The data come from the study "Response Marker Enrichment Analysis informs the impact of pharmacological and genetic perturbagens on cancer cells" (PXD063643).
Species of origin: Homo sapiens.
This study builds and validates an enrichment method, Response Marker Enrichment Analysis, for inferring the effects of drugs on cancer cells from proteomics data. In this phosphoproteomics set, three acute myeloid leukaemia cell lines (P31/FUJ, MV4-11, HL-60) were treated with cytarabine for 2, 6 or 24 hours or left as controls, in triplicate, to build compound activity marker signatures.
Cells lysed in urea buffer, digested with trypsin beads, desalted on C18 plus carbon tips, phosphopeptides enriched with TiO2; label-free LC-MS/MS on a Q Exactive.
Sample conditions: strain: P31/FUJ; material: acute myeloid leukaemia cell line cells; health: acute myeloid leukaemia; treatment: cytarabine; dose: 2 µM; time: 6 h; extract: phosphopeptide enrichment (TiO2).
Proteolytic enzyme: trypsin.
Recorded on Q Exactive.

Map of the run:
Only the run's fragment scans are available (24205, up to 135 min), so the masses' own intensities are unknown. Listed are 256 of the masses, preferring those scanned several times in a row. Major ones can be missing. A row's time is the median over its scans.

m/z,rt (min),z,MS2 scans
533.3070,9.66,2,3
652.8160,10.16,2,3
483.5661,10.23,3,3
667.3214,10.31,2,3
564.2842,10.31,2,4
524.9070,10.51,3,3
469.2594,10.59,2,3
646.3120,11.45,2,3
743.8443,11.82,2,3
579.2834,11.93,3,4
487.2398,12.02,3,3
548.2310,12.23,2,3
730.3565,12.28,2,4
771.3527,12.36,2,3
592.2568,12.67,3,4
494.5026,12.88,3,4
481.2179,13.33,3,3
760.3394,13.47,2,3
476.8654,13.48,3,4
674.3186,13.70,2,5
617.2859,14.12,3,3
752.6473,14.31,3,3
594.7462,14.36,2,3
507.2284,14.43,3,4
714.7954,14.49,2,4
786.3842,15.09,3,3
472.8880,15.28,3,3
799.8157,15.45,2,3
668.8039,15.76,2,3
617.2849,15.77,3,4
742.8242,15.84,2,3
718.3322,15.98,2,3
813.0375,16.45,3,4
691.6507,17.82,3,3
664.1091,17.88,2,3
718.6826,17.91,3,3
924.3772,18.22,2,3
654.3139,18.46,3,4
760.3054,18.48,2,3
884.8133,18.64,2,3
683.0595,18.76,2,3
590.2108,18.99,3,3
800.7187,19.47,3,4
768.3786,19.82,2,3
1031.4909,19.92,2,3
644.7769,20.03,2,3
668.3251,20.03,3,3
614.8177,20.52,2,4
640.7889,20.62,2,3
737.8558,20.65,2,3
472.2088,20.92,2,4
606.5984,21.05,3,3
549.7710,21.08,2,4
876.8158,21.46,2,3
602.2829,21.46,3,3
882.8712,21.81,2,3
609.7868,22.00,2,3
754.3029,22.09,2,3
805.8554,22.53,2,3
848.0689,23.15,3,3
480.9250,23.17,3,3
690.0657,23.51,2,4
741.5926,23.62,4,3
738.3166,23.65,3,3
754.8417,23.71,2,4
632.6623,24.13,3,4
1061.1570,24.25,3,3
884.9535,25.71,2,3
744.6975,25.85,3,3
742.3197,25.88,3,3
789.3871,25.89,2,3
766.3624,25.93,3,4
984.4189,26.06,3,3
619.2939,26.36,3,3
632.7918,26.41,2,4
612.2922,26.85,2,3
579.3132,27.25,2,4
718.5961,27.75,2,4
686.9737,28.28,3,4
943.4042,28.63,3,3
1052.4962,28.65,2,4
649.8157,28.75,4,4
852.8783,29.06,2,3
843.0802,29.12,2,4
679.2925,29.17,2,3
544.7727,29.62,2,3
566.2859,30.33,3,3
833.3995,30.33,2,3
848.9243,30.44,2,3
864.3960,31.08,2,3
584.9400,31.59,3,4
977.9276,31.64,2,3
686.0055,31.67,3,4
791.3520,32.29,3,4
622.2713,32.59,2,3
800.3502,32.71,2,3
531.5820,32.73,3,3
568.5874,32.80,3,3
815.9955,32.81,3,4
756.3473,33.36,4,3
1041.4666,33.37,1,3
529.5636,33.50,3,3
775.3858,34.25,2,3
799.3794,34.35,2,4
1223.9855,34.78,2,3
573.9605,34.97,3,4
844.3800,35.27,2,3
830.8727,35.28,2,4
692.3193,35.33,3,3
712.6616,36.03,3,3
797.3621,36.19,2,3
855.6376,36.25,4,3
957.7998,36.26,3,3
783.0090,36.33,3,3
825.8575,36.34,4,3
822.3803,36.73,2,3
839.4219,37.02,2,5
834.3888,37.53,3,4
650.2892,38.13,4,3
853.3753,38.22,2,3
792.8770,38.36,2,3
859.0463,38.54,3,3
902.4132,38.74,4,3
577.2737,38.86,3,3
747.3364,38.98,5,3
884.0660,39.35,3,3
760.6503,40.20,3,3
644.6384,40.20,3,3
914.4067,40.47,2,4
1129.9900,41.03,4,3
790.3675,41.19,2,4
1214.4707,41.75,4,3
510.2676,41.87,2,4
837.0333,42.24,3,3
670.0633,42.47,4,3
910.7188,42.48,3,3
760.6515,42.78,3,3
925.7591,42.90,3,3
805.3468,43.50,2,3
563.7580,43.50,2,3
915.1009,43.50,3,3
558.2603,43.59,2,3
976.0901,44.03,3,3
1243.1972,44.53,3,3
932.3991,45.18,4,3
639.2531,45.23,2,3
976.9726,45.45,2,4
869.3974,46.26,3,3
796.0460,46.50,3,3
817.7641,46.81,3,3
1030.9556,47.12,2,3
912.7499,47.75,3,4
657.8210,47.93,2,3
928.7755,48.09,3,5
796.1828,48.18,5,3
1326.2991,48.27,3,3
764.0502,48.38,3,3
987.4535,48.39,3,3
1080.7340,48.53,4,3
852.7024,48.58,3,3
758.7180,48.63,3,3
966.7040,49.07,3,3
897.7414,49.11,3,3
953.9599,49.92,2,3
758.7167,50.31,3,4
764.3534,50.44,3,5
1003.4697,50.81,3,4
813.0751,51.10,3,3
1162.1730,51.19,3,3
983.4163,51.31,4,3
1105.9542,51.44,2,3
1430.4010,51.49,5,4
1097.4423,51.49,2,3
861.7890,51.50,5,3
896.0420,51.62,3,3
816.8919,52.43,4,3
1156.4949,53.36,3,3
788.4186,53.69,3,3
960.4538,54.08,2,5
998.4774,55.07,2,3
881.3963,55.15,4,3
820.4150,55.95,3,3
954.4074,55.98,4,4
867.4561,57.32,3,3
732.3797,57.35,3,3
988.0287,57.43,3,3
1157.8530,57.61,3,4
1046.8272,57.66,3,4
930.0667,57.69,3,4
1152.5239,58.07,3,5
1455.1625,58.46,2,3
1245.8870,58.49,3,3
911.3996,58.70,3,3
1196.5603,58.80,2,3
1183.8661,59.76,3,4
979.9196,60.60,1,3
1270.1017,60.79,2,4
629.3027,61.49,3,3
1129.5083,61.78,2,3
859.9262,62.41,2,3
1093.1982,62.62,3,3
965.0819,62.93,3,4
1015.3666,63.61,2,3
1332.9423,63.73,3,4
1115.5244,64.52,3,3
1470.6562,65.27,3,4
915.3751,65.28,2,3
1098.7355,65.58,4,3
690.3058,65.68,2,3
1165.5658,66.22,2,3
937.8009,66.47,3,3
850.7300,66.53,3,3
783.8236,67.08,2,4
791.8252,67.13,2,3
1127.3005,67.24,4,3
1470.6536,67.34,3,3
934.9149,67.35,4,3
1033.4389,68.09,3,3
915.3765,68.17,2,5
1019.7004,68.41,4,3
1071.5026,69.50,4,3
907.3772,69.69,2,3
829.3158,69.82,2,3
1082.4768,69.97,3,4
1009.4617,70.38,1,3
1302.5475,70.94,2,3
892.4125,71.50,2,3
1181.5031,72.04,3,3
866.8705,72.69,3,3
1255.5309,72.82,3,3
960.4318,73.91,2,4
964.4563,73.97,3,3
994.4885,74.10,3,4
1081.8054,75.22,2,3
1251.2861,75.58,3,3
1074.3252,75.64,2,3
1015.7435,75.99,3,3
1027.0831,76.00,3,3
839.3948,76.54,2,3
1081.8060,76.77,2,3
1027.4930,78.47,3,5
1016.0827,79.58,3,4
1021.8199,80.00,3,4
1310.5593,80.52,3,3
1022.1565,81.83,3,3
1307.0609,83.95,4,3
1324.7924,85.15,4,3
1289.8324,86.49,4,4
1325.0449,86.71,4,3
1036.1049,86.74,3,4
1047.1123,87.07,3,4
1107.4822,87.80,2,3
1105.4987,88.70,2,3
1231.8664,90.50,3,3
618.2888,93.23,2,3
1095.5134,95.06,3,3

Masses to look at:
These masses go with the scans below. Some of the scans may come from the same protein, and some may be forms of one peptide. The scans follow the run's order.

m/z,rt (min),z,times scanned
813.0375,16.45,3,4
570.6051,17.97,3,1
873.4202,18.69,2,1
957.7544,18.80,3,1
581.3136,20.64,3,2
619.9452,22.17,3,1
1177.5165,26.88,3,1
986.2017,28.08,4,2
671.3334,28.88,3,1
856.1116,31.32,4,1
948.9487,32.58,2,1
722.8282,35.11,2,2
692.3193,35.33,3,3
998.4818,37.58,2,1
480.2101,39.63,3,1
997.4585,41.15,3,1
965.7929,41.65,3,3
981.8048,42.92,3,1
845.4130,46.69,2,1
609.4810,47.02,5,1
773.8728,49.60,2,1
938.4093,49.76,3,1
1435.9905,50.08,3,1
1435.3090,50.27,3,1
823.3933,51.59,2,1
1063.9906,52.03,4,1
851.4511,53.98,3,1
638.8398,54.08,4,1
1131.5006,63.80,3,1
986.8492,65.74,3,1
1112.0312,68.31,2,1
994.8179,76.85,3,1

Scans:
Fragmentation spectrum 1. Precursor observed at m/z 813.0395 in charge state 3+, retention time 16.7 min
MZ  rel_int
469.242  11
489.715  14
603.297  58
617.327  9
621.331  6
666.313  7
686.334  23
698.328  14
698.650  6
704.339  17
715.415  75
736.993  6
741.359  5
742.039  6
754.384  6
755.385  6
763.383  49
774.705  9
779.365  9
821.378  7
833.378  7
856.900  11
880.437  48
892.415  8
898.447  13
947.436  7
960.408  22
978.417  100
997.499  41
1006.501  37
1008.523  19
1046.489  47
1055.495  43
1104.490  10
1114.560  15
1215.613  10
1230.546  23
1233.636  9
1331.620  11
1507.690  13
Peaks accounted for: y5 603.30; y8 978.42; y8²⁺ 489.72; y20²⁺ 1104.49; y21³⁺ 779.37; b13 1331.62; b13²⁺ 666.31; y6-H3PO4 686.33; y8-H3PO4 880.44; y8-H2O 960.41; y15-H3PO4²⁺ 821.38; y16-H3PO4²⁺ 856.90; y17-H3PO4²⁺ 892.42; y20-H3PO4²⁺ 1055.50; b11-H3PO4 1008.52; b13-H3PO4 1233.64; b13-H3PO4²⁺ 617.33; b20-H3PO4²⁺ 1046.49; int(PTQAA) 469.24
Putative IDs:
1. TKPTQAAGPSS(+79.97)PQKPPT(+79.97)PEETK (0.70)
2. TKPTQAAGPS(+79.97)SPQKPPT(+79.97)PEETK (0.20)
Localization is not certain.
Protein: DNA repair protein XRCC1 (XRCC1, P18887)

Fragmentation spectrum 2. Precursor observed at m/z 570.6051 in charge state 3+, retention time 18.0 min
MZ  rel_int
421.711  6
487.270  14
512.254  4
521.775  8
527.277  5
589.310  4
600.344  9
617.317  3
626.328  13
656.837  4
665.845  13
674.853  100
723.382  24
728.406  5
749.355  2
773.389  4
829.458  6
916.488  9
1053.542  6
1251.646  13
Peaks accounted for: y5 487.27; y6 600.34; y7 728.41; y8 829.46; y9 916.49; y10 1053.54; y10²⁺ 527.28; y12 1251.65; y12²⁺ 626.33; y13²⁺ 674.85; y14²⁺ 723.38; y12-H2O²⁺ 617.32; y13-H2O²⁺ 665.85
Putative IDs:
1. S(+79.97)PPPPTHSTQLGAPSR (0.99)
Protein: Myocyte-specific enhancer factor 2D (MEF2D, Q14814)

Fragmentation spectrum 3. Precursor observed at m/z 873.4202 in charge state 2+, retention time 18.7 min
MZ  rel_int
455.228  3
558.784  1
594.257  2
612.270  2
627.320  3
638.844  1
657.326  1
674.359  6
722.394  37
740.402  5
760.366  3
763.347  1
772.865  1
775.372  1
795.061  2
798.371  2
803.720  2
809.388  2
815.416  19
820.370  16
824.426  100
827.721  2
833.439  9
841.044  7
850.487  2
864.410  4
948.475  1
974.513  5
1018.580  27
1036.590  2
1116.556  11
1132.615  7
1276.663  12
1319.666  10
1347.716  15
Peaks accounted for: y8 820.37; y9 948.48; y11 1116.56; y11²⁺ 558.78; b9 798.37; y5-H3PO4 455.23; y8-H3PO4 722.39; y9-H3PO4 850.49; y11-H3PO4 1018.58; y12-H3PO4 1132.62; y14-H3PO4 1276.66; y14-H3PO4²⁺ 638.84; y15-H3PO4 1347.72; y15-H3PO4²⁺ 674.36; b7-H2O 612.27; b15-H3PO4 1319.67; precursor-H3PO4²⁺ 824.43; precursor-H2O²⁺ 864.41
Putative IDs:
1. NSVAGSNPAKPGLGS(+79.97)PGR (0.90)
Protein: Ankyrin repeat and LEM domain-containing protein 2 (ANKLE2, Q86XL3)

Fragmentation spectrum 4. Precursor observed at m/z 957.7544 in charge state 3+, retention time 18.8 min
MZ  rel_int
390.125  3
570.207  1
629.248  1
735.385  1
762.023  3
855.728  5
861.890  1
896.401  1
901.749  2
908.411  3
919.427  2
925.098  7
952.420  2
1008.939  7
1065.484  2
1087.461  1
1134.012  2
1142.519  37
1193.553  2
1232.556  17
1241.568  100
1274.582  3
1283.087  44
Peaks accounted for: y17 1087.46; y23²⁺ 861.89; y25²⁺ 1008.94; y26²⁺ 1065.48; y28²⁺ 1142.52; y30²⁺ 1241.57; y28-NH3²⁺ 1134.01; y30-H2O²⁺ 1232.56; y31-H3PO4²⁺ 1283.09; b5-H2O 570.21; precursor-H3PO4³⁺ 925.10
Putative IDs:
1. AHT(+79.97)PTPGIYMGRPTHSGGGGGGGGGGGGGGGGR (0.40)
2. AHTPT(+79.97)PGIYMGRPTHSGGGGGGGGGGGGGGGGR (0.15)
Localization is not certain.
Protein: Transformer-2 protein homolog alpha (TRA2A, Q13595), if the peptide is right

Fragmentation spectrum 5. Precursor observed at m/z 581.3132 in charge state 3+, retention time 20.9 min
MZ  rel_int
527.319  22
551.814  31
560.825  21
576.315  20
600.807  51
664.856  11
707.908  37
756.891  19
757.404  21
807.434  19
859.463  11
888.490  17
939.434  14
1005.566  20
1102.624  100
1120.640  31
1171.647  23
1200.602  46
Peaks accounted for: y5 527.32; y11 1200.60; y11²⁺ 600.81; y12²⁺ 664.86; y14²⁺ 756.89; y15²⁺ 807.43; y10-H3PO4 1005.57; y11-H3PO4 1102.62; y11-H3PO4²⁺ 551.81; y14-H3PO4²⁺ 707.91
Putative IDs:
1. KTPSKPPAQLS(+79.97)PSVPK (0.90)
Protein: DNA repair protein XRCC1 (XRCC1, P18887)

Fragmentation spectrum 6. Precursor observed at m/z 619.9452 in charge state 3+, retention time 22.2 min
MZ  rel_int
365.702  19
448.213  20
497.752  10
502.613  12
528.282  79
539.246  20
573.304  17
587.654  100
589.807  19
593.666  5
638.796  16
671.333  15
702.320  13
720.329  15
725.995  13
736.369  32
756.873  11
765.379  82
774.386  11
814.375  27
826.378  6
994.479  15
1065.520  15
Peaks accounted for: y10²⁺ 638.80; y11²⁺ 720.33; y13²⁺ 814.38; y8-H3PO4 994.48; y8-H3PO4²⁺ 497.75; y9-H3PO4 1065.52; y10-H3PO4²⁺ 589.81; y11-H3PO4²⁺ 671.33; y13-H3PO4²⁺ 765.38
Putative IDs:
1. TESTYLAEMHRQS(+79.97)PK (0.90)
Protein: Protein Aster-B (GRAMD1B, Q3KR37)

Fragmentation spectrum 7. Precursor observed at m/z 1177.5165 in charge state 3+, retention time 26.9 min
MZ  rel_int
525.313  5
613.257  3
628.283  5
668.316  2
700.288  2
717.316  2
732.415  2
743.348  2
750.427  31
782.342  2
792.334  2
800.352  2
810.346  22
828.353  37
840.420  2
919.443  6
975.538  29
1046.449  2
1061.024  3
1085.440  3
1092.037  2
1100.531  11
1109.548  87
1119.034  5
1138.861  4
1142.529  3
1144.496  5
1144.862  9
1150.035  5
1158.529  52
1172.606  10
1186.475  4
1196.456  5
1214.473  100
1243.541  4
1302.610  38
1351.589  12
Peaks accounted for: y4 525.31; y6 750.43; y8 975.54; y9 1142.53; y13²⁺ 743.35; y21²⁺ 1158.53; y24²⁺ 1351.59; b6 613.26; b7 700.29; b8 828.35; b10 1085.44; b11 1214.47; y11-H3PO4 1172.61; y15-H3PO4²⁺ 840.42; y17-H3PO4²⁺ 919.44; y20-H3PO4²⁺ 1061.02; y21-H3PO4²⁺ 1109.55; y21-NH3²⁺ 1150.04; y24-H3PO4²⁺ 1302.61; b8-H2O 810.35; b11-H2O 1196.46; a8 800.35; a11 1186.48
Putative IDs:
1. HSSVSDSQPC(+57.02)EPPSVGTEYSQGAS(+79.97)PQPQHQLK as its M+1 isotope (0.85)
Protein: Homeobox protein cut-like 1 (CUX1, P39880)

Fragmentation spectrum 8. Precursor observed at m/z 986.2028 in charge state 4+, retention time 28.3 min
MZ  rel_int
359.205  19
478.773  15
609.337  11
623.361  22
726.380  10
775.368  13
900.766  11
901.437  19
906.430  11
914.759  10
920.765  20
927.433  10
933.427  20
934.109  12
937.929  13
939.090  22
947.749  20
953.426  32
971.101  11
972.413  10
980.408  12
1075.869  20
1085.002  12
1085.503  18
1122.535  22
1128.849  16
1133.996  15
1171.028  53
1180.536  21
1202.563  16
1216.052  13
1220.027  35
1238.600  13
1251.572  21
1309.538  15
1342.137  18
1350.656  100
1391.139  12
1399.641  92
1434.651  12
Peaks accounted for: nothing assigned
Putative IDs: not identified

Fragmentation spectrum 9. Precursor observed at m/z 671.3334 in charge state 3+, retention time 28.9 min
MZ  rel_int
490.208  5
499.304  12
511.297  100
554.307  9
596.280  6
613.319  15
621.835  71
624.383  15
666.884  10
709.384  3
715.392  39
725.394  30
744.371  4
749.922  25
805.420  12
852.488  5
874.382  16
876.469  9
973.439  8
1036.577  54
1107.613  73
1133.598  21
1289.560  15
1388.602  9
Peaks accounted for: y5 511.30; y6 624.38; y8 852.49; y11 1107.61; y11²⁺ 554.31; y13²⁺ 666.88; b13 1388.60; y15-H3PO4²⁺ 749.92; b12-H3PO4²⁺ 596.28; int(PS(+79.97)PK) 490.21
Putative IDs:
1. ASQEPS(+79.97)PKPGTEVIPAAPR (0.90)
Protein: FLYWCH family member 2 (FLYWCH2, Q96CP2)

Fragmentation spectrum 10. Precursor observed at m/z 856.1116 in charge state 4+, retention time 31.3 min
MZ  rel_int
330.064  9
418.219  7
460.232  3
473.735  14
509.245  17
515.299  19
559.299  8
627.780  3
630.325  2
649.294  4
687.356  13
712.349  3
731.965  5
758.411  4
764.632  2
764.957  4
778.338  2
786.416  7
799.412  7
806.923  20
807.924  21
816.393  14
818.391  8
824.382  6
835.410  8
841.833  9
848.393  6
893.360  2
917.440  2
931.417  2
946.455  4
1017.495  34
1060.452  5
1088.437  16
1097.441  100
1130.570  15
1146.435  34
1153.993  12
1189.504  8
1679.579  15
Peaks accounted for: y4 515.30; y5 630.33; y7 816.39; y8 931.42; y9 1060.45; y20²⁺ 1146.44; y20³⁺ 764.63; b5 460.23; b6 559.30; b7 687.36; b8 818.39; b9 946.46; b9²⁺ 473.74; b10 1017.50; b10²⁺ 509.25; b11 1130.57; y15-H3PO4²⁺ 841.83; y20-H3PO4²⁺ 1097.44; y21-H3PO4²⁺ 1153.99; y22-H3PO4²⁺ 1189.50; int(PEDAVH) 649.29
Putative IDs:
1. PHAPGVQMQAIPEDAVHEDS(+79.97)GDEDGEDPDKR (0.90)
Protein: Histone deacetylase 2 (HDAC2, Q92769)

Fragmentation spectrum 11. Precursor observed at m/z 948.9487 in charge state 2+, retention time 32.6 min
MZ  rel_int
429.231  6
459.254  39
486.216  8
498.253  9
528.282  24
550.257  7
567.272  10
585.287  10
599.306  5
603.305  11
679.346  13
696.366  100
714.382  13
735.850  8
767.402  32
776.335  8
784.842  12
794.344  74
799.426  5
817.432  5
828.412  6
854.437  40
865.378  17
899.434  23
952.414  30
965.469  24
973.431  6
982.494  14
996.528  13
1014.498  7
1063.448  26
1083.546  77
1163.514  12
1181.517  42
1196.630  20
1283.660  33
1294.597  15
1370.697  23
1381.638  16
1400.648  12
Peaks accounted for: y4 459.25; y7 794.34; y8 865.38; y9 952.41; y11 1181.52; y12 1294.60; y13 1381.64; y17²⁺ 899.43; b4 429.23; b6 603.31; b8 817.43; y5-H3PO4 528.28; y6-H3PO4 599.31; y7-H3PO4 696.37; y7-H2O 776.34; y8-H3PO4 767.40; y9-H3PO4 854.44; y10-H3PO4 982.49; y10-NH3 1063.45; y11-H3PO4 1083.55; y11-H2O 1163.51; y12-H3PO4 1196.63; y13-H3PO4 1283.66; y14-H3PO4 1370.70; b5-H2O 498.25; b6-H2O 585.29; b8-H2O 799.43; b10-H2O 1014.50
Putative IDs:
1. VLDTSSLTQSAPAS(+79.97)PTNK (0.98)
Protein: Regulatory-associated protein of mTOR (RPTOR, Q8N122)

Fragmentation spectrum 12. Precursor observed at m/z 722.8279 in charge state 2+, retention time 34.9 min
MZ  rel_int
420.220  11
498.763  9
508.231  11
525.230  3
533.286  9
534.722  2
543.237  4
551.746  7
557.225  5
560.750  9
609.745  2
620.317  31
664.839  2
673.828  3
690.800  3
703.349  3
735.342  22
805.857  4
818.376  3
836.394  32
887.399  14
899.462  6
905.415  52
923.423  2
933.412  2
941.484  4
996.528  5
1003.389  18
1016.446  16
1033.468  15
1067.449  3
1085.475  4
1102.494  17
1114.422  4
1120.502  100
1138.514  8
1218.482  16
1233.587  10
Peaks accounted for: y4 533.29; y5 620.32; y6 735.34; y7 836.39; y8 1003.39; y10 1218.48; y10²⁺ 609.75; y7-H2O 818.38; y8-H3PO4 905.42; y9-H3PO4 1033.47; y9-NH3 1114.42; y9-H2O²⁺ 557.23; y10-H3PO4 1120.50; y10-H3PO4²⁺ 560.75; y11-H3PO4 1233.59
Putative IDs:
1. ILSQS(+79.97)TDSLNMR (0.90)
2. ILSQST(+79.97)DSLNMR (0.05)
Localization is not certain.
Protein: Rho guanine nucleotide exchange factor 2 (ARHGEF2, Q92974)

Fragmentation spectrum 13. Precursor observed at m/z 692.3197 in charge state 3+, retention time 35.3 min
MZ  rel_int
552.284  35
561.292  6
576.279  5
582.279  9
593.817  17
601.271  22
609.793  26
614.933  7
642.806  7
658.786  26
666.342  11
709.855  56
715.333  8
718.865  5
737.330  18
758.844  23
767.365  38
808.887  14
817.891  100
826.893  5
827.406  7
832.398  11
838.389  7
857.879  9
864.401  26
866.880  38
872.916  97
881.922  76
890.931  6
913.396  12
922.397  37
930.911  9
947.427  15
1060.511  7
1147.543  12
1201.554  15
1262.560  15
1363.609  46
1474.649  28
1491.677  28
Peaks accounted for: y6 838.39; y9²⁺ 601.27; y10²⁺ 658.79; y11²⁺ 715.33; y12²⁺ 758.84; y14²⁺ 866.88; y15²⁺ 930.91; y9-H3PO4²⁺ 552.28; y10-H3PO4²⁺ 609.79; y11-H3PO4²⁺ 666.34; y12-H3PO4²⁺ 709.86; y13-H3PO4²⁺ 767.37; y14-H3PO4²⁺ 817.89; y14-H2O²⁺ 857.88; y15-H3PO4²⁺ 881.92; y15-NH3²⁺ 922.40
Putative IDs:
1. TLQTDSIDSFETQRT(+79.97)PR (0.70)
2. TLQTDSIDSFET(+79.97)QRTPR (0.15)
3. TLQTDSIDS(+79.97)FETQRTPR (0.15)
Localization is not certain.
Protein: Retinoblastoma-associated protein (RB1, P06400)

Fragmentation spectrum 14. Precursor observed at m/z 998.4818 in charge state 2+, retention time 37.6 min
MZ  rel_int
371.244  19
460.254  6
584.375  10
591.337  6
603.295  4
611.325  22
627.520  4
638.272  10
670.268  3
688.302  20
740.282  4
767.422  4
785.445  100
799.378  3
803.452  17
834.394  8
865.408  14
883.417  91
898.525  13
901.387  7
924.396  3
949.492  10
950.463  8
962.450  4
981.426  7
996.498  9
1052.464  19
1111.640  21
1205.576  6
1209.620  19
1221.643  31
Peaks accounted for: y3 371.24; y7 883.42; y8 996.50; y10 1209.62; b8 901.39; y5-H3PO4 591.34; y7-H3PO4 785.45; y7-H2O 865.41; y8-H3PO4 898.53; y10-H3PO4 1111.64; b6-H2O 670.27; precursor-H3PO4²⁺ 949.49
Putative IDs:
1. SNLDEEVNVIPPHT(+79.97)PVR (0.90)
Protein: Retinoblastoma-associated protein (RB1, P06400)

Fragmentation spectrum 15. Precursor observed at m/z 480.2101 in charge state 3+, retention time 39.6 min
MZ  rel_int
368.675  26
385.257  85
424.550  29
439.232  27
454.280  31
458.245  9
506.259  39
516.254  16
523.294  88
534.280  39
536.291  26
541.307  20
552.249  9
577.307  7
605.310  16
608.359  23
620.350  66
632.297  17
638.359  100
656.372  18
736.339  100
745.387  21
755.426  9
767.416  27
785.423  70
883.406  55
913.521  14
Peaks accounted for: y3 385.26; y4 552.25; y6 736.34; y6²⁺ 368.68; y7 883.41; y8²⁺ 506.26; y4-H3PO4 454.28; y5-H3PO4 541.31; y6-H3PO4 638.36; y7-H3PO4 785.42; y8-H3PO4 913.52; b4-H3PO4 458.25; b5-H3PO4 605.31; int(YKF) 439.23; int(PYKF) 536.29
Putative IDs:
1. S(+79.97)PYKFPSS(+79.97)PLR (0.98)
Protein: Retinoblastoma-associated protein (RB1, P06400)

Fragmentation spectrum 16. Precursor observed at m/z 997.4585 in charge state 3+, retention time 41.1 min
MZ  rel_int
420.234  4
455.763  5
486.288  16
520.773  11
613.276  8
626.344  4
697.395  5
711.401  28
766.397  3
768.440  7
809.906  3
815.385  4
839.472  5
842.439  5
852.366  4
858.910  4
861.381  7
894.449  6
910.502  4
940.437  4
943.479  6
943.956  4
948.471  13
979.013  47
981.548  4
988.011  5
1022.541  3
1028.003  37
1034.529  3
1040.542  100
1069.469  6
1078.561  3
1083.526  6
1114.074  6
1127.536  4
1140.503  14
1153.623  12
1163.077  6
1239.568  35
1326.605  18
Peaks accounted for: y4 486.29; y6 711.40; y7 842.44; y8 943.48; y9 1040.54; y9²⁺ 520.77; y10 1153.62; b5 613.28; b8 940.44; b9 1069.47; b10 1140.50; b11 1239.57; b12 1326.61; y9-H2O 1022.54
Putative IDs:
1. KEEPEPETEAVSSS(+79.97)QEIPTMPQPIEK (0.60)
2. KEEPEPETEAVSS(+79.97)SQEIPTMPQPIEK (0.30)
Localization is not certain.
Protein: Zinc finger MYND domain-containing protein 11 (ZMYND11, Q15326)

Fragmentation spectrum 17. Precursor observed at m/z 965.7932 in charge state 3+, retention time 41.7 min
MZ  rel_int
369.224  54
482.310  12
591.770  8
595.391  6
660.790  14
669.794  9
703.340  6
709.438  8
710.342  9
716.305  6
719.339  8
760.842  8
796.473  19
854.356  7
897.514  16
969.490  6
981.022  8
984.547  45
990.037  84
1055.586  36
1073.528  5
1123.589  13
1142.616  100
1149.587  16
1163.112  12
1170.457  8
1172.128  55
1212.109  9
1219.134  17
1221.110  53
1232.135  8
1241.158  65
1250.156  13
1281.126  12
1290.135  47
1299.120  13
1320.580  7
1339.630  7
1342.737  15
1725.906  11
Peaks accounted for: y3 369.22; y4 482.31; y5 595.39; y6 709.44; y7 796.47; y8 897.51; y9 984.55; y10 1055.59; y11 1142.62; y13 1342.74; y18 1725.91; y20²⁺ 990.04; y21²⁺ 1073.53; y24²⁺ 1221.11; b10 1170.46; y20-H2O²⁺ 981.02; y23-H3PO4²⁺ 1123.59; y24-H3PO4²⁺ 1172.13; y24-H2O²⁺ 1212.11; y26-NH3²⁺ 1339.63
Putative IDs:
1. TVSS(+79.97)PPTS(+79.97)PRPGSAATVSASTSNIIPPR (0.75)
2. TVS(+79.97)SPPTS(+79.97)PRPGSAATVSASTSNIIPPR (0.10)
3. T(+79.97)VSSPPTS(+79.97)PRPGSAATVSASTSNIIPPR (0.10)
Localization is not certain.
Protein: Signal recognition particle subunit SRP72 (SRP72, O76094)

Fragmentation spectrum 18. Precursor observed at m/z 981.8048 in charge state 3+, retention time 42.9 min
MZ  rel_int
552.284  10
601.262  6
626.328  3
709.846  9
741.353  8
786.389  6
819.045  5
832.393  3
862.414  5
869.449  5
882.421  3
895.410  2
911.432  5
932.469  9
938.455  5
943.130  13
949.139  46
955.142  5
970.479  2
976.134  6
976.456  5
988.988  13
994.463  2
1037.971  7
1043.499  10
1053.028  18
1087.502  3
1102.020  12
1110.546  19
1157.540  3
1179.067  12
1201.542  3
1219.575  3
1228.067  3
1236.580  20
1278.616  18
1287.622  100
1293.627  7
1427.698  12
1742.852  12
Peaks accounted for: y9 1201.54; y17²⁺ 1037.97; y18²⁺ 1102.02; y20²⁺ 1228.07; b5 626.33; b6 741.35; b7 869.45; b15 1742.85; y9-H3PO4²⁺ 552.28; y12-H3PO4²⁺ 709.85; y16-H3PO4²⁺ 938.46; y17-H3PO4²⁺ 988.99; y18-H3PO4²⁺ 1053.03; y19-H3PO4²⁺ 1110.55; y20-H3PO4²⁺ 1179.07; y21-H3PO4²⁺ 1236.58; b22-H3PO4²⁺ 1287.62; precursor-H3PO4³⁺ 949.14
Putative IDs:
1. LFLDHDKTLQTDSIDS(+79.97)FETQRTPR (0.50)
2. LFLDHDKTLQTDSIDSFETQRT(+79.97)PR (0.30)
3. LFLDHDKTLQTDSIDSFET(+79.97)QRTPR (0.05)
Localization is not certain.
Protein: Retinoblastoma-associated protein (RB1, P06400)

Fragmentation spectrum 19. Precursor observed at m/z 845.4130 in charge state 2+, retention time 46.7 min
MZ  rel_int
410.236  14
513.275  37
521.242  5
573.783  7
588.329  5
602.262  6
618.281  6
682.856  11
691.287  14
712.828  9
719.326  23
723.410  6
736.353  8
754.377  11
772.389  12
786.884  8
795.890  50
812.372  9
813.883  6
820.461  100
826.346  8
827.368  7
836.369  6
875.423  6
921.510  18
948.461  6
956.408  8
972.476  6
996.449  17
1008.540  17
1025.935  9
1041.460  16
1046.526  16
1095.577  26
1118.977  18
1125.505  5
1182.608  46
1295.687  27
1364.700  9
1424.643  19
Peaks accounted for: y5 513.28; y7 723.41; y8 820.46; y9 921.51; y10 1008.54; y11 1095.58; y12 1182.61; y13 1295.69; y14-H3PO4 1364.70; y14-H3PO4²⁺ 682.86; b4-H3PO4 410.24
Putative IDs:
1. NLS(+79.97)LSSSTPPLPSPGR (0.99)
Protein: WAS/WASL-interacting protein family member 1 (WIPF1, O43516)

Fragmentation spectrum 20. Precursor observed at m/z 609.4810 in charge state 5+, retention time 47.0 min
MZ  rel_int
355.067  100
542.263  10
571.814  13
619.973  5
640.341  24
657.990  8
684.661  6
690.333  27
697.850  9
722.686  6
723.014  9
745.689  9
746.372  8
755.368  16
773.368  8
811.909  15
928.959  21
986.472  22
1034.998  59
Peaks accounted for: y9²⁺ 571.81; y10²⁺ 640.34; y11²⁺ 697.85; y12²⁺ 755.37; y13²⁺ 811.91; y15²⁺ 928.96; y16²⁺ 986.47; y16³⁺ 657.99; y17²⁺ 1035.00; y17³⁺ 690.33; y18³⁺ 722.69; y18³⁺ iso1 723.01
Putative IDs:
1. DFYLATS(+79.97)PPDSFLDDHHLTRPHPER (0.65)
2. DFY(+79.97)LATSPPDSFLDDHHLTRPHPER (0.10)
3. DFYLAT(+79.97)SPPDSFLDDHHLTRPHPER (0.10)
Localization is not certain.
Protein: 5'-AMP-activated protein kinase catalytic subunit alpha-1 (PRKAA1, Q13131)

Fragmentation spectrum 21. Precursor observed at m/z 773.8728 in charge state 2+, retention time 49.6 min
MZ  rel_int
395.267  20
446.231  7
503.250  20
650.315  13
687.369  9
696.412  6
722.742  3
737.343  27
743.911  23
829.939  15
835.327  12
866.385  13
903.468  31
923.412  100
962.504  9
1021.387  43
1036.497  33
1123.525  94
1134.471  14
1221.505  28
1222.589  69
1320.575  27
Peaks accounted for: y7 835.33; y9 1021.39; y10 1134.47; y11 1221.51; y12 1320.58; y5-H3PO4 503.25; y6-H3PO4 650.32; y7-H3PO4 737.34; y8-H3PO4 866.39; y9-H3PO4 923.41; y10-H3PO4 1036.50; y11-H3PO4 1123.53; y12-H3PO4 1222.59; b4-H2O 395.27
Putative IDs:
1. ILVSIGESFGTS(+79.97)EK (0.60)
2. ILVSIGESFGT(+79.97)SEK (0.35)
Localization is not certain.
Protein: Retinoblastoma-associated protein (RB1, P06400)

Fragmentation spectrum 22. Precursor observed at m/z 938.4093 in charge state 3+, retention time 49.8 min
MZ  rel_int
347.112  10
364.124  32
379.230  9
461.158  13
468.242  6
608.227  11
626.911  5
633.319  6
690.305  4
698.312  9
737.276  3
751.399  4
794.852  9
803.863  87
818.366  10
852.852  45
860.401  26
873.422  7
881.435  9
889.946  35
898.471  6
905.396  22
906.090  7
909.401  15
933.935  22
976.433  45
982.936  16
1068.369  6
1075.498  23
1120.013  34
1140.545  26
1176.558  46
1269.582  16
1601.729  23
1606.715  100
Peaks accounted for: y6 690.31; y8 818.37; y9 905.40; y10 976.43; y11 1075.50; y16²⁺ 852.85; y17²⁺ 909.40; y18²⁺ 982.94; b3 364.12; y14-H3PO4²⁺ 698.31; y16-H3PO4 1606.72; y16-H3PO4²⁺ 803.86; y17-H3PO4²⁺ 860.40; y18-H3PO4²⁺ 933.94; y22-H3PO4²⁺ 1120.01; y23-H3PO4²⁺ 1176.56; b4-H3PO4 379.23; b8-H3PO4 751.40; b9-H3PO4 898.47
Putative IDs:
1. S(+79.97)PVIGSEVFLPNS(+79.97)NHVASGAGEAEER (0.90)
Protein: Protein PML (PML, P29590)

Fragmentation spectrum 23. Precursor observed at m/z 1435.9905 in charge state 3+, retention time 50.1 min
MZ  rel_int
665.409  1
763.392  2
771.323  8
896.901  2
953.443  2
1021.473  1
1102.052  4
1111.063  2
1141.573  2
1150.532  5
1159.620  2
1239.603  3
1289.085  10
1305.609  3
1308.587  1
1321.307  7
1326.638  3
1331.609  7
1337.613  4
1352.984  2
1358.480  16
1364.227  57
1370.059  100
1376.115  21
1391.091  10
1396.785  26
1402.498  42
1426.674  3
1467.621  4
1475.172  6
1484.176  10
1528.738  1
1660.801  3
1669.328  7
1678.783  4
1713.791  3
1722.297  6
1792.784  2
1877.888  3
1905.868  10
Peaks accounted for: y6 763.39; b7 771.32; b9 1021.47; b10 1150.53; b12 1308.59; b16 1792.78; b16²⁺ 896.90; b17 1905.87; b17²⁺ 953.44; b26²⁺ 1426.67; b27²⁺ 1484.18; y6-H3PO4 665.41; y10-H3PO4 1239.60; y27-H3PO4²⁺ 1528.74; b27-H2O²⁺ 1475.17; b30-H2O²⁺ 1678.78; b31-H3PO4²⁺ 1722.30; a17 1877.89
Putative IDs:
1. DREGPTDHLESAC(+57.02)PLNLPLQNNHTAADMYLS(+79.97)PVRS(+79.97)PK as its M+2 isotope (0.75)
2. DREGPTDHLESAC(+57.02)PLNLPLQNNHTAADMY(+79.97)LSPVRS(+79.97)PK as its M+2 isotope (0.05)
Localization is not certain.
Protein: Retinoblastoma-associated protein (RB1, P06400)

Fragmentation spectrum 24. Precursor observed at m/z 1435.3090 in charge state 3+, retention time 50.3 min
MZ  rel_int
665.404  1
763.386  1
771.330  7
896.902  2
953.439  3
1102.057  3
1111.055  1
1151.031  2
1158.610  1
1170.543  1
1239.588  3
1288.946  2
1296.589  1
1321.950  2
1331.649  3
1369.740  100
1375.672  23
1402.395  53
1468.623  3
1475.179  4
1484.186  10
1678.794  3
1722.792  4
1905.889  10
Peaks accounted for: y6 763.39; b7 771.33; b13 1468.62; b16²⁺ 896.90; b17 1905.89; b17²⁺ 953.44; b27²⁺ 1484.19; y6-H3PO4 665.40; y10-H3PO4 1239.59; y20-H3PO4²⁺ 1151.03; b21-H2O²⁺ 1170.54; b23-NH3²⁺ 1296.59; b27-H2O²⁺ 1475.18; b30-H2O²⁺ 1678.79
Putative IDs:
1. DREGPTDHLESAC(+57.02)PLNLPLQNNHTAADMYLS(+79.97)PVRS(+79.97)PK (0.45)
2. DREGPTDHLESAC(+57.02)PLNLPLQNNHTAADMY(+79.97)LSPVRS(+79.97)PK (0.10)
Localization is not certain.
Protein: Retinoblastoma-associated protein (RB1, P06400), if the peptide is right

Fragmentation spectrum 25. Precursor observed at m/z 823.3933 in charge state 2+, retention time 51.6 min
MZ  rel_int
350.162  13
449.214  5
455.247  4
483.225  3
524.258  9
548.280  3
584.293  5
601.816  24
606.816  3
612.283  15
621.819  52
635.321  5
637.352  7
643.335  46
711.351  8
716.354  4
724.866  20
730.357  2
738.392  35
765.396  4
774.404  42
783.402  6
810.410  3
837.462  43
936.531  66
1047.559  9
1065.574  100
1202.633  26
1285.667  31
Peaks accounted for: y3 524.26; y4 637.35; y5 738.39; y6 837.46; y7 936.53; y8 1065.57; y9 1202.63; y9²⁺ 601.82; y8-H2O 1047.56; y10-H3PO4 1285.67; y10-H3PO4²⁺ 643.34; y11-H3PO4²⁺ 724.87; b5-H3PO4 612.28; b6-H3PO4 711.35; b7-H3PO4 810.41; precursor-H3PO4²⁺ 774.40
Putative IDs:
1. VYT(+79.97)HEVVTLWYR (0.99)
Protein: Cyclin-dependent kinase 1 (CDK1, P06493)

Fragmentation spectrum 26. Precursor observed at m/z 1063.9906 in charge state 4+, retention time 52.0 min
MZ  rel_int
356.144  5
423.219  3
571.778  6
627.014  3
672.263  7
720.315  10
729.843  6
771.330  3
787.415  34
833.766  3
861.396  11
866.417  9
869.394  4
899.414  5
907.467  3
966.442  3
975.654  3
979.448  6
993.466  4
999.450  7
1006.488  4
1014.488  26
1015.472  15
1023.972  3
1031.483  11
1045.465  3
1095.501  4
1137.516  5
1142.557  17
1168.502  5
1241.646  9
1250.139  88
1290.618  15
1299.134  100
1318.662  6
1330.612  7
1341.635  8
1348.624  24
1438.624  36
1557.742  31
Peaks accounted for: b7 787.42; b10 1142.56; b10²⁺ 571.78; b12 1330.61; b13²⁺ 729.84; b14 1557.74; y17-H3PO4²⁺ 966.44; y23-H3PO4²⁺ 1299.13; int(PEE) 356.14; int(PEEMGQ) 672.26
Putative IDs:
1. LRM(+15.99)ELGAPEEMGQVPPLDSRPSS(+79.97)PALYFTHDAS(+79.97)LVHK as its M+1 isotope (0.20)
2. LRM(+15.99)ELGAPEEMGQVPPLDSRPSS(+79.97)PALYFT(+79.97)HDASLVHK as its M+1 isotope (0.05)
3. LRM(+15.99)ELGAPEEMGQVPPLDSRPS(+79.97)SPALYFTHDAS(+79.97)LVHK as its M+1 isotope (0.05)
Localization is not certain.
Protein: TSC22 domain family protein 4 (TSC22D4, Q9Y3Q8), if the peptide is right

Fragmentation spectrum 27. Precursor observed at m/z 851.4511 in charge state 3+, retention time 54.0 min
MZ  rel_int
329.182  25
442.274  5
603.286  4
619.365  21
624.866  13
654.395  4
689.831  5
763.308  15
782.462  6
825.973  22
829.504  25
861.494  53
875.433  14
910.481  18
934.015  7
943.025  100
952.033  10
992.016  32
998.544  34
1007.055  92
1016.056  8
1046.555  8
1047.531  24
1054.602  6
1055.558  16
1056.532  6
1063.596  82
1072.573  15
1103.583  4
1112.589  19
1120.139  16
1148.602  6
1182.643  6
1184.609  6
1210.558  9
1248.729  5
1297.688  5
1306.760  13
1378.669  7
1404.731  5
Peaks accounted for: y5 619.37; y7 829.50; y12 1404.73; y16²⁺ 910.48; y17²⁺ 992.02; y19²⁺ 1112.59; b3 329.18; b4 442.27; b10 1148.60; y12-H3PO4 1306.76; y14-H3PO4²⁺ 782.46; y15-H3PO4²⁺ 825.97; y16-H3PO4²⁺ 861.49; y17-H3PO4²⁺ 943.03; y18-H3PO4²⁺ 1007.06; y18-NH3²⁺ 1047.53; y19-H3PO4²⁺ 1063.60; y19-H2O²⁺ 1103.58; y20-H3PO4²⁺ 1120.14
Putative IDs:
1. TNILQYASTRPPTLS(+79.97)PIPHIPR (0.80)
2. TNILQYASTRPPT(+79.97)LSPIPHIPR (0.10)
Localization is not certain.
Protein: Retinoblastoma-associated protein (RB1, P06400)

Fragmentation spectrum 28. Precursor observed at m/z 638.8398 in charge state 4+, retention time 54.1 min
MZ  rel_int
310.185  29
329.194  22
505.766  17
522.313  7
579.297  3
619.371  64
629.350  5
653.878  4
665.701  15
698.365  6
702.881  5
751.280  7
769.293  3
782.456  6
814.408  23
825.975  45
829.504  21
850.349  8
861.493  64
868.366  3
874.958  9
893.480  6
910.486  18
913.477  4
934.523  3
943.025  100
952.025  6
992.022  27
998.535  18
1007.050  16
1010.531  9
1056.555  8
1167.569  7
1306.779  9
Peaks accounted for: y4 522.31; y5 619.37; y5²⁺ 310.19; y7 829.50; y12²⁺ 702.88; y15²⁺ 874.96; y16²⁺ 910.49; y17²⁺ 992.02; y12-H3PO4 1306.78; y12-H3PO4²⁺ 653.88; y14-H3PO4²⁺ 782.46; y15-H3PO4²⁺ 825.98; y16-H3PO4²⁺ 861.49; y17-H3PO4²⁺ 943.03; y18-H3PO4²⁺ 1007.05
Putative IDs:
1. TNILQYASTRPPTLS(+79.97)PIPHIPR (0.80)
2. TNILQYASTRPPT(+79.97)LSPIPHIPR (0.10)
Localization is not certain.
Protein: Retinoblastoma-associated protein (RB1, P06400)

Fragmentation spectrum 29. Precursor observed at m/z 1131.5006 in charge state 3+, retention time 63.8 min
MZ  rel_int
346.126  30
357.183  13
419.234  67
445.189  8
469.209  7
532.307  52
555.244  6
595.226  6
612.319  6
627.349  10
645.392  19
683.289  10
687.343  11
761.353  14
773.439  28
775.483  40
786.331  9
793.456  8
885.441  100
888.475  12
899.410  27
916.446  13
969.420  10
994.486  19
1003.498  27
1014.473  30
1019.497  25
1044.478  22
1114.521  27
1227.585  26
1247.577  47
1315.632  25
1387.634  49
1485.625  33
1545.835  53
Peaks accounted for: y5 532.31; y6 645.39; y7 773.44; y8 888.48; y9 1003.50; y11 1247.58; y13 1485.63; b3 357.18; y13-H3PO4 1387.63; b5-H2O 555.24; b8-H2O 786.33; b9-H2O 899.41; b11-H2O 1114.52; b12-H2O 1227.59; int(DLSE) 445.19
Putative IDs:
1. QDLSEGSSISQLSFAEDIS(+79.97)ADEDDQILSQGK (0.80)
Protein: Ribosomal RNA processing protein 1 homolog B (RRP1B, Q14684), if the peptide is right

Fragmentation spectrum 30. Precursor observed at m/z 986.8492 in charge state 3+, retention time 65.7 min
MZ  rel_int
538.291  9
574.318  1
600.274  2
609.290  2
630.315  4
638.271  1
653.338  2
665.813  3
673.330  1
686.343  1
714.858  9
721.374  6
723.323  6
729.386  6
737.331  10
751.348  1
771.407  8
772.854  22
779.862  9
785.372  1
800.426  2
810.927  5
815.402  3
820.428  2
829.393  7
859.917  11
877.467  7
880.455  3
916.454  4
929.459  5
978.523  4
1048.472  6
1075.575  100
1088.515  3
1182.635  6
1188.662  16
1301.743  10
Peaks accounted for: y5 574.32; y6 721.37; y8 877.47; y9 978.52; y10 1075.58; y10²⁺ 538.29; y11 1188.66; y12 1301.74; y22²⁺ 1182.64; b10 1048.47; b14²⁺ 737.33; b15²⁺ 772.85; b16²⁺ 829.39; b12-NH3²⁺ 600.27
Putative IDs:
1. VLGASS(+79.97)PEARPAQEALLLPTGVFQVAEK (0.70)
2. VLGAS(+79.97)SPEARPAQEALLLPTGVFQVAEK (0.20)
Localization is not certain.
Protein: PHD finger protein 11 (PHF11, Q9UIL8)

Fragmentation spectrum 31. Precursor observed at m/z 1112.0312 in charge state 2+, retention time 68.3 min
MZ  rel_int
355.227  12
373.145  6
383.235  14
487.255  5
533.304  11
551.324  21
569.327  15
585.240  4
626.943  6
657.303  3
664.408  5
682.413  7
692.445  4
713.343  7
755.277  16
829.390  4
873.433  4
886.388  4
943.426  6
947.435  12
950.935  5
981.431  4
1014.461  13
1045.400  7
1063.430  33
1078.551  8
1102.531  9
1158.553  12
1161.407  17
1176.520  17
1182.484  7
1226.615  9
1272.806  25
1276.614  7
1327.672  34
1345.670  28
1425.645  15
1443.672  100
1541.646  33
Peaks accounted for: y6 755.28; y10 1161.41; y14 1541.65; b6 569.33; b7 682.41; y6-H3PO4 657.30; y10-H3PO4 1063.43; y11-H3PO4 1176.52; y14-H3PO4 1443.67; b6-H2O 551.32; b7-H2O 664.41
Putative IDs:
1. SVLPTAIPAVLPAAS(+79.97)PC(+57.02)SS(+79.97)PK (0.70)
2. SVLPTAIPAVLPAAS(+79.97)PC(+57.02)S(+79.97)SPK (0.20)
Localization is not certain.
Protein: Serine/threonine-protein kinase D3 (PRKD3, O94806)

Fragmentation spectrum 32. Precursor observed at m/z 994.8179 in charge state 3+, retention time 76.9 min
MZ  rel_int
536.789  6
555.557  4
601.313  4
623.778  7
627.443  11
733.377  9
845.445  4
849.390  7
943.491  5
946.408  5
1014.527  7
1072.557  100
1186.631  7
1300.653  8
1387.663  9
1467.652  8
Peaks accounted for: y7 733.38; y10 1072.56; y10²⁺ 536.79; y12 1300.65; b7 849.39; y20-H2O²⁺ 1014.53
Putative IDs:
1. TRS(+79.97)PDVISSASTALSQDIPEIASEALSR as its M+1 isotope (0.20)
2. TRSPDVISSAS(+79.97)TALSQDIPEIASEALSR as its M+1 isotope (0.15)
3. TRSPDVISSASTALS(+79.97)QDIPEIASEALSR as its M+1 isotope (0.10)
4. TRSPDVISSAST(+79.97)ALSQDIPEIASEALSR as its M+1 isotope (0.05)
Localization is not certain.
Protein: Enhancer of mRNA-decapping protein 4 (EDC4, Q6P2E9), if the peptide is right

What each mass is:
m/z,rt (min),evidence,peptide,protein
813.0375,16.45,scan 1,TKPTQAAGPSS(+79.97)PQKPPT(+79.97)PEETK (site uncertain),XRCC1
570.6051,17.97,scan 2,S(+79.97)PPPPTHSTQLGAPSR,MEF2D
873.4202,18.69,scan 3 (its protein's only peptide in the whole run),NSVAGSNPAKPGLGS(+79.97)PGR,ANKLE2 (rests on one peptide)
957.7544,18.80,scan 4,AHT(+79.97)PTPGIYMGRPTHSGGGGGGGGGGGGGGGGR (only a guess),"TRA2A, if the peptide is right"
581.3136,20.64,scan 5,KTPSKPPAQLS(+79.97)PSVPK,XRCC1
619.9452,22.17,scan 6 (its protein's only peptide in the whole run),TESTYLAEMHRQS(+79.97)PK,GRAMD1B (rests on one peptide)
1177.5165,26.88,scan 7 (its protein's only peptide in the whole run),HSSVSDSQPC(+57.02)EPPSVGTEYSQGAS(+79.97)PQPQHQLK as its M+1 isotope,CUX1 (rests on one peptide)
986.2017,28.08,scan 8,unassigned,-
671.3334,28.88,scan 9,ASQEPS(+79.97)PKPGTEVIPAAPR,FLYWCH2
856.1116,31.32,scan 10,PHAPGVQMQAIPEDAVHEDS(+79.97)GDEDGEDPDKR,HDAC2
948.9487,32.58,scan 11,VLDTSSLTQSAPAS(+79.97)PTNK,RPTOR
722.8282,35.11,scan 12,ILSQS(+79.97)TDSLNMR (site uncertain),ARHGEF2
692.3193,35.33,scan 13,TLQTDSIDSFETQRT(+79.97)PR (site uncertain),RB1
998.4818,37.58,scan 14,SNLDEEVNVIPPHT(+79.97)PVR,RB1
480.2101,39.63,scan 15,S(+79.97)PYKFPSS(+79.97)PLR,RB1
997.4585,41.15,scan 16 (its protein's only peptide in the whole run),KEEPEPETEAVSSS(+79.97)QEIPTMPQPIEK (site uncertain),ZMYND11 (rests on one peptide)
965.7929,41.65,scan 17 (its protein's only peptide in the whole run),TVSS(+79.97)PPTS(+79.97)PRPGSAATVSASTSNIIPPR (site uncertain),SRP72 (rests on one peptide)
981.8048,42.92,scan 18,LFLDHDKTLQTDSIDS(+79.97)FETQRTPR (site uncertain),RB1
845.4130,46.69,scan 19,NLS(+79.97)LSSSTPPLPSPGR,WIPF1
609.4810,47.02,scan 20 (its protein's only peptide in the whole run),DFYLATS(+79.97)PPDSFLDDHHLTRPHPER (site uncertain),PRKAA1 (rests on one peptide)
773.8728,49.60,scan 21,ILVSIGESFGTS(+79.97)EK (site uncertain),RB1
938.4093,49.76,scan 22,S(+79.97)PVIGSEVFLPNS(+79.97)NHVASGAGEAEER,PML
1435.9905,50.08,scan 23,DREGPTDHLESAC(+57.02)PLNLPLQNNHTAADMYLS(+79.97)PVRS(+79.97)PK as its M+2 isotope (site uncertain),RB1
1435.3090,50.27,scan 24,DREGPTDHLESAC(+57.02)PLNLPLQNNHTAADMYLS(+79.97)PVRS(+79.97)PK (only a guess),"RB1, if the peptide is right"
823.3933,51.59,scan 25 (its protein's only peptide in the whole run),VYT(+79.97)HEVVTLWYR,CDK1 (rests on one peptide)
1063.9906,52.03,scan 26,LRM(+15.99)ELGAPEEMGQVPPLDSRPSS(+79.97)PALYFTHDAS(+79.97)LVHK as its M+1 isotope (only a guess),"TSC22D4, if the peptide is right"
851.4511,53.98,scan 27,TNILQYASTRPPTLS(+79.97)PIPHIPR (site uncertain),RB1
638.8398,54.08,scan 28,TNILQYASTRPPTLS(+79.97)PIPHIPR (site uncertain),RB1
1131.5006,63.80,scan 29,QDLSEGSSISQLSFAEDIS(+79.97)ADEDDQILSQGK (uncertain),"RRP1B, if the peptide is right"
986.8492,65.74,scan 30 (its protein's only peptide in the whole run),VLGASS(+79.97)PEARPAQEALLLPTGVFQVAEK (site uncertain),PHF11 (rests on one peptide)
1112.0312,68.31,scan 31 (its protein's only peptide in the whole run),SVLPTAIPAVLPAAS(+79.97)PC(+57.02)SS(+79.97)PK (site uncertain),PRKD3 (rests on one peptide)
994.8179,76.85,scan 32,TRS(+79.97)PDVISSASTALSQDIPEIASEALSR as its M+1 isotope (only a guess),"EDC4, if the peptide is right"

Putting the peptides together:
- Scans 1 and 5: 2 peptides of DNA repair protein XRCC1 (XRCC1, P18887). These scans cover residues 256-271 and 437-458 of its 633 residues.
- Scans 13, 14, 15, 18, 21, 23, 27 and 28: 7 peptides of Retinoblastoma-associated protein (RB1, P06400). These scans cover residues 335-358, 360-376, 578-614, 766-798 and 831-844 of its 928 residues. Scan 24 may belong here too.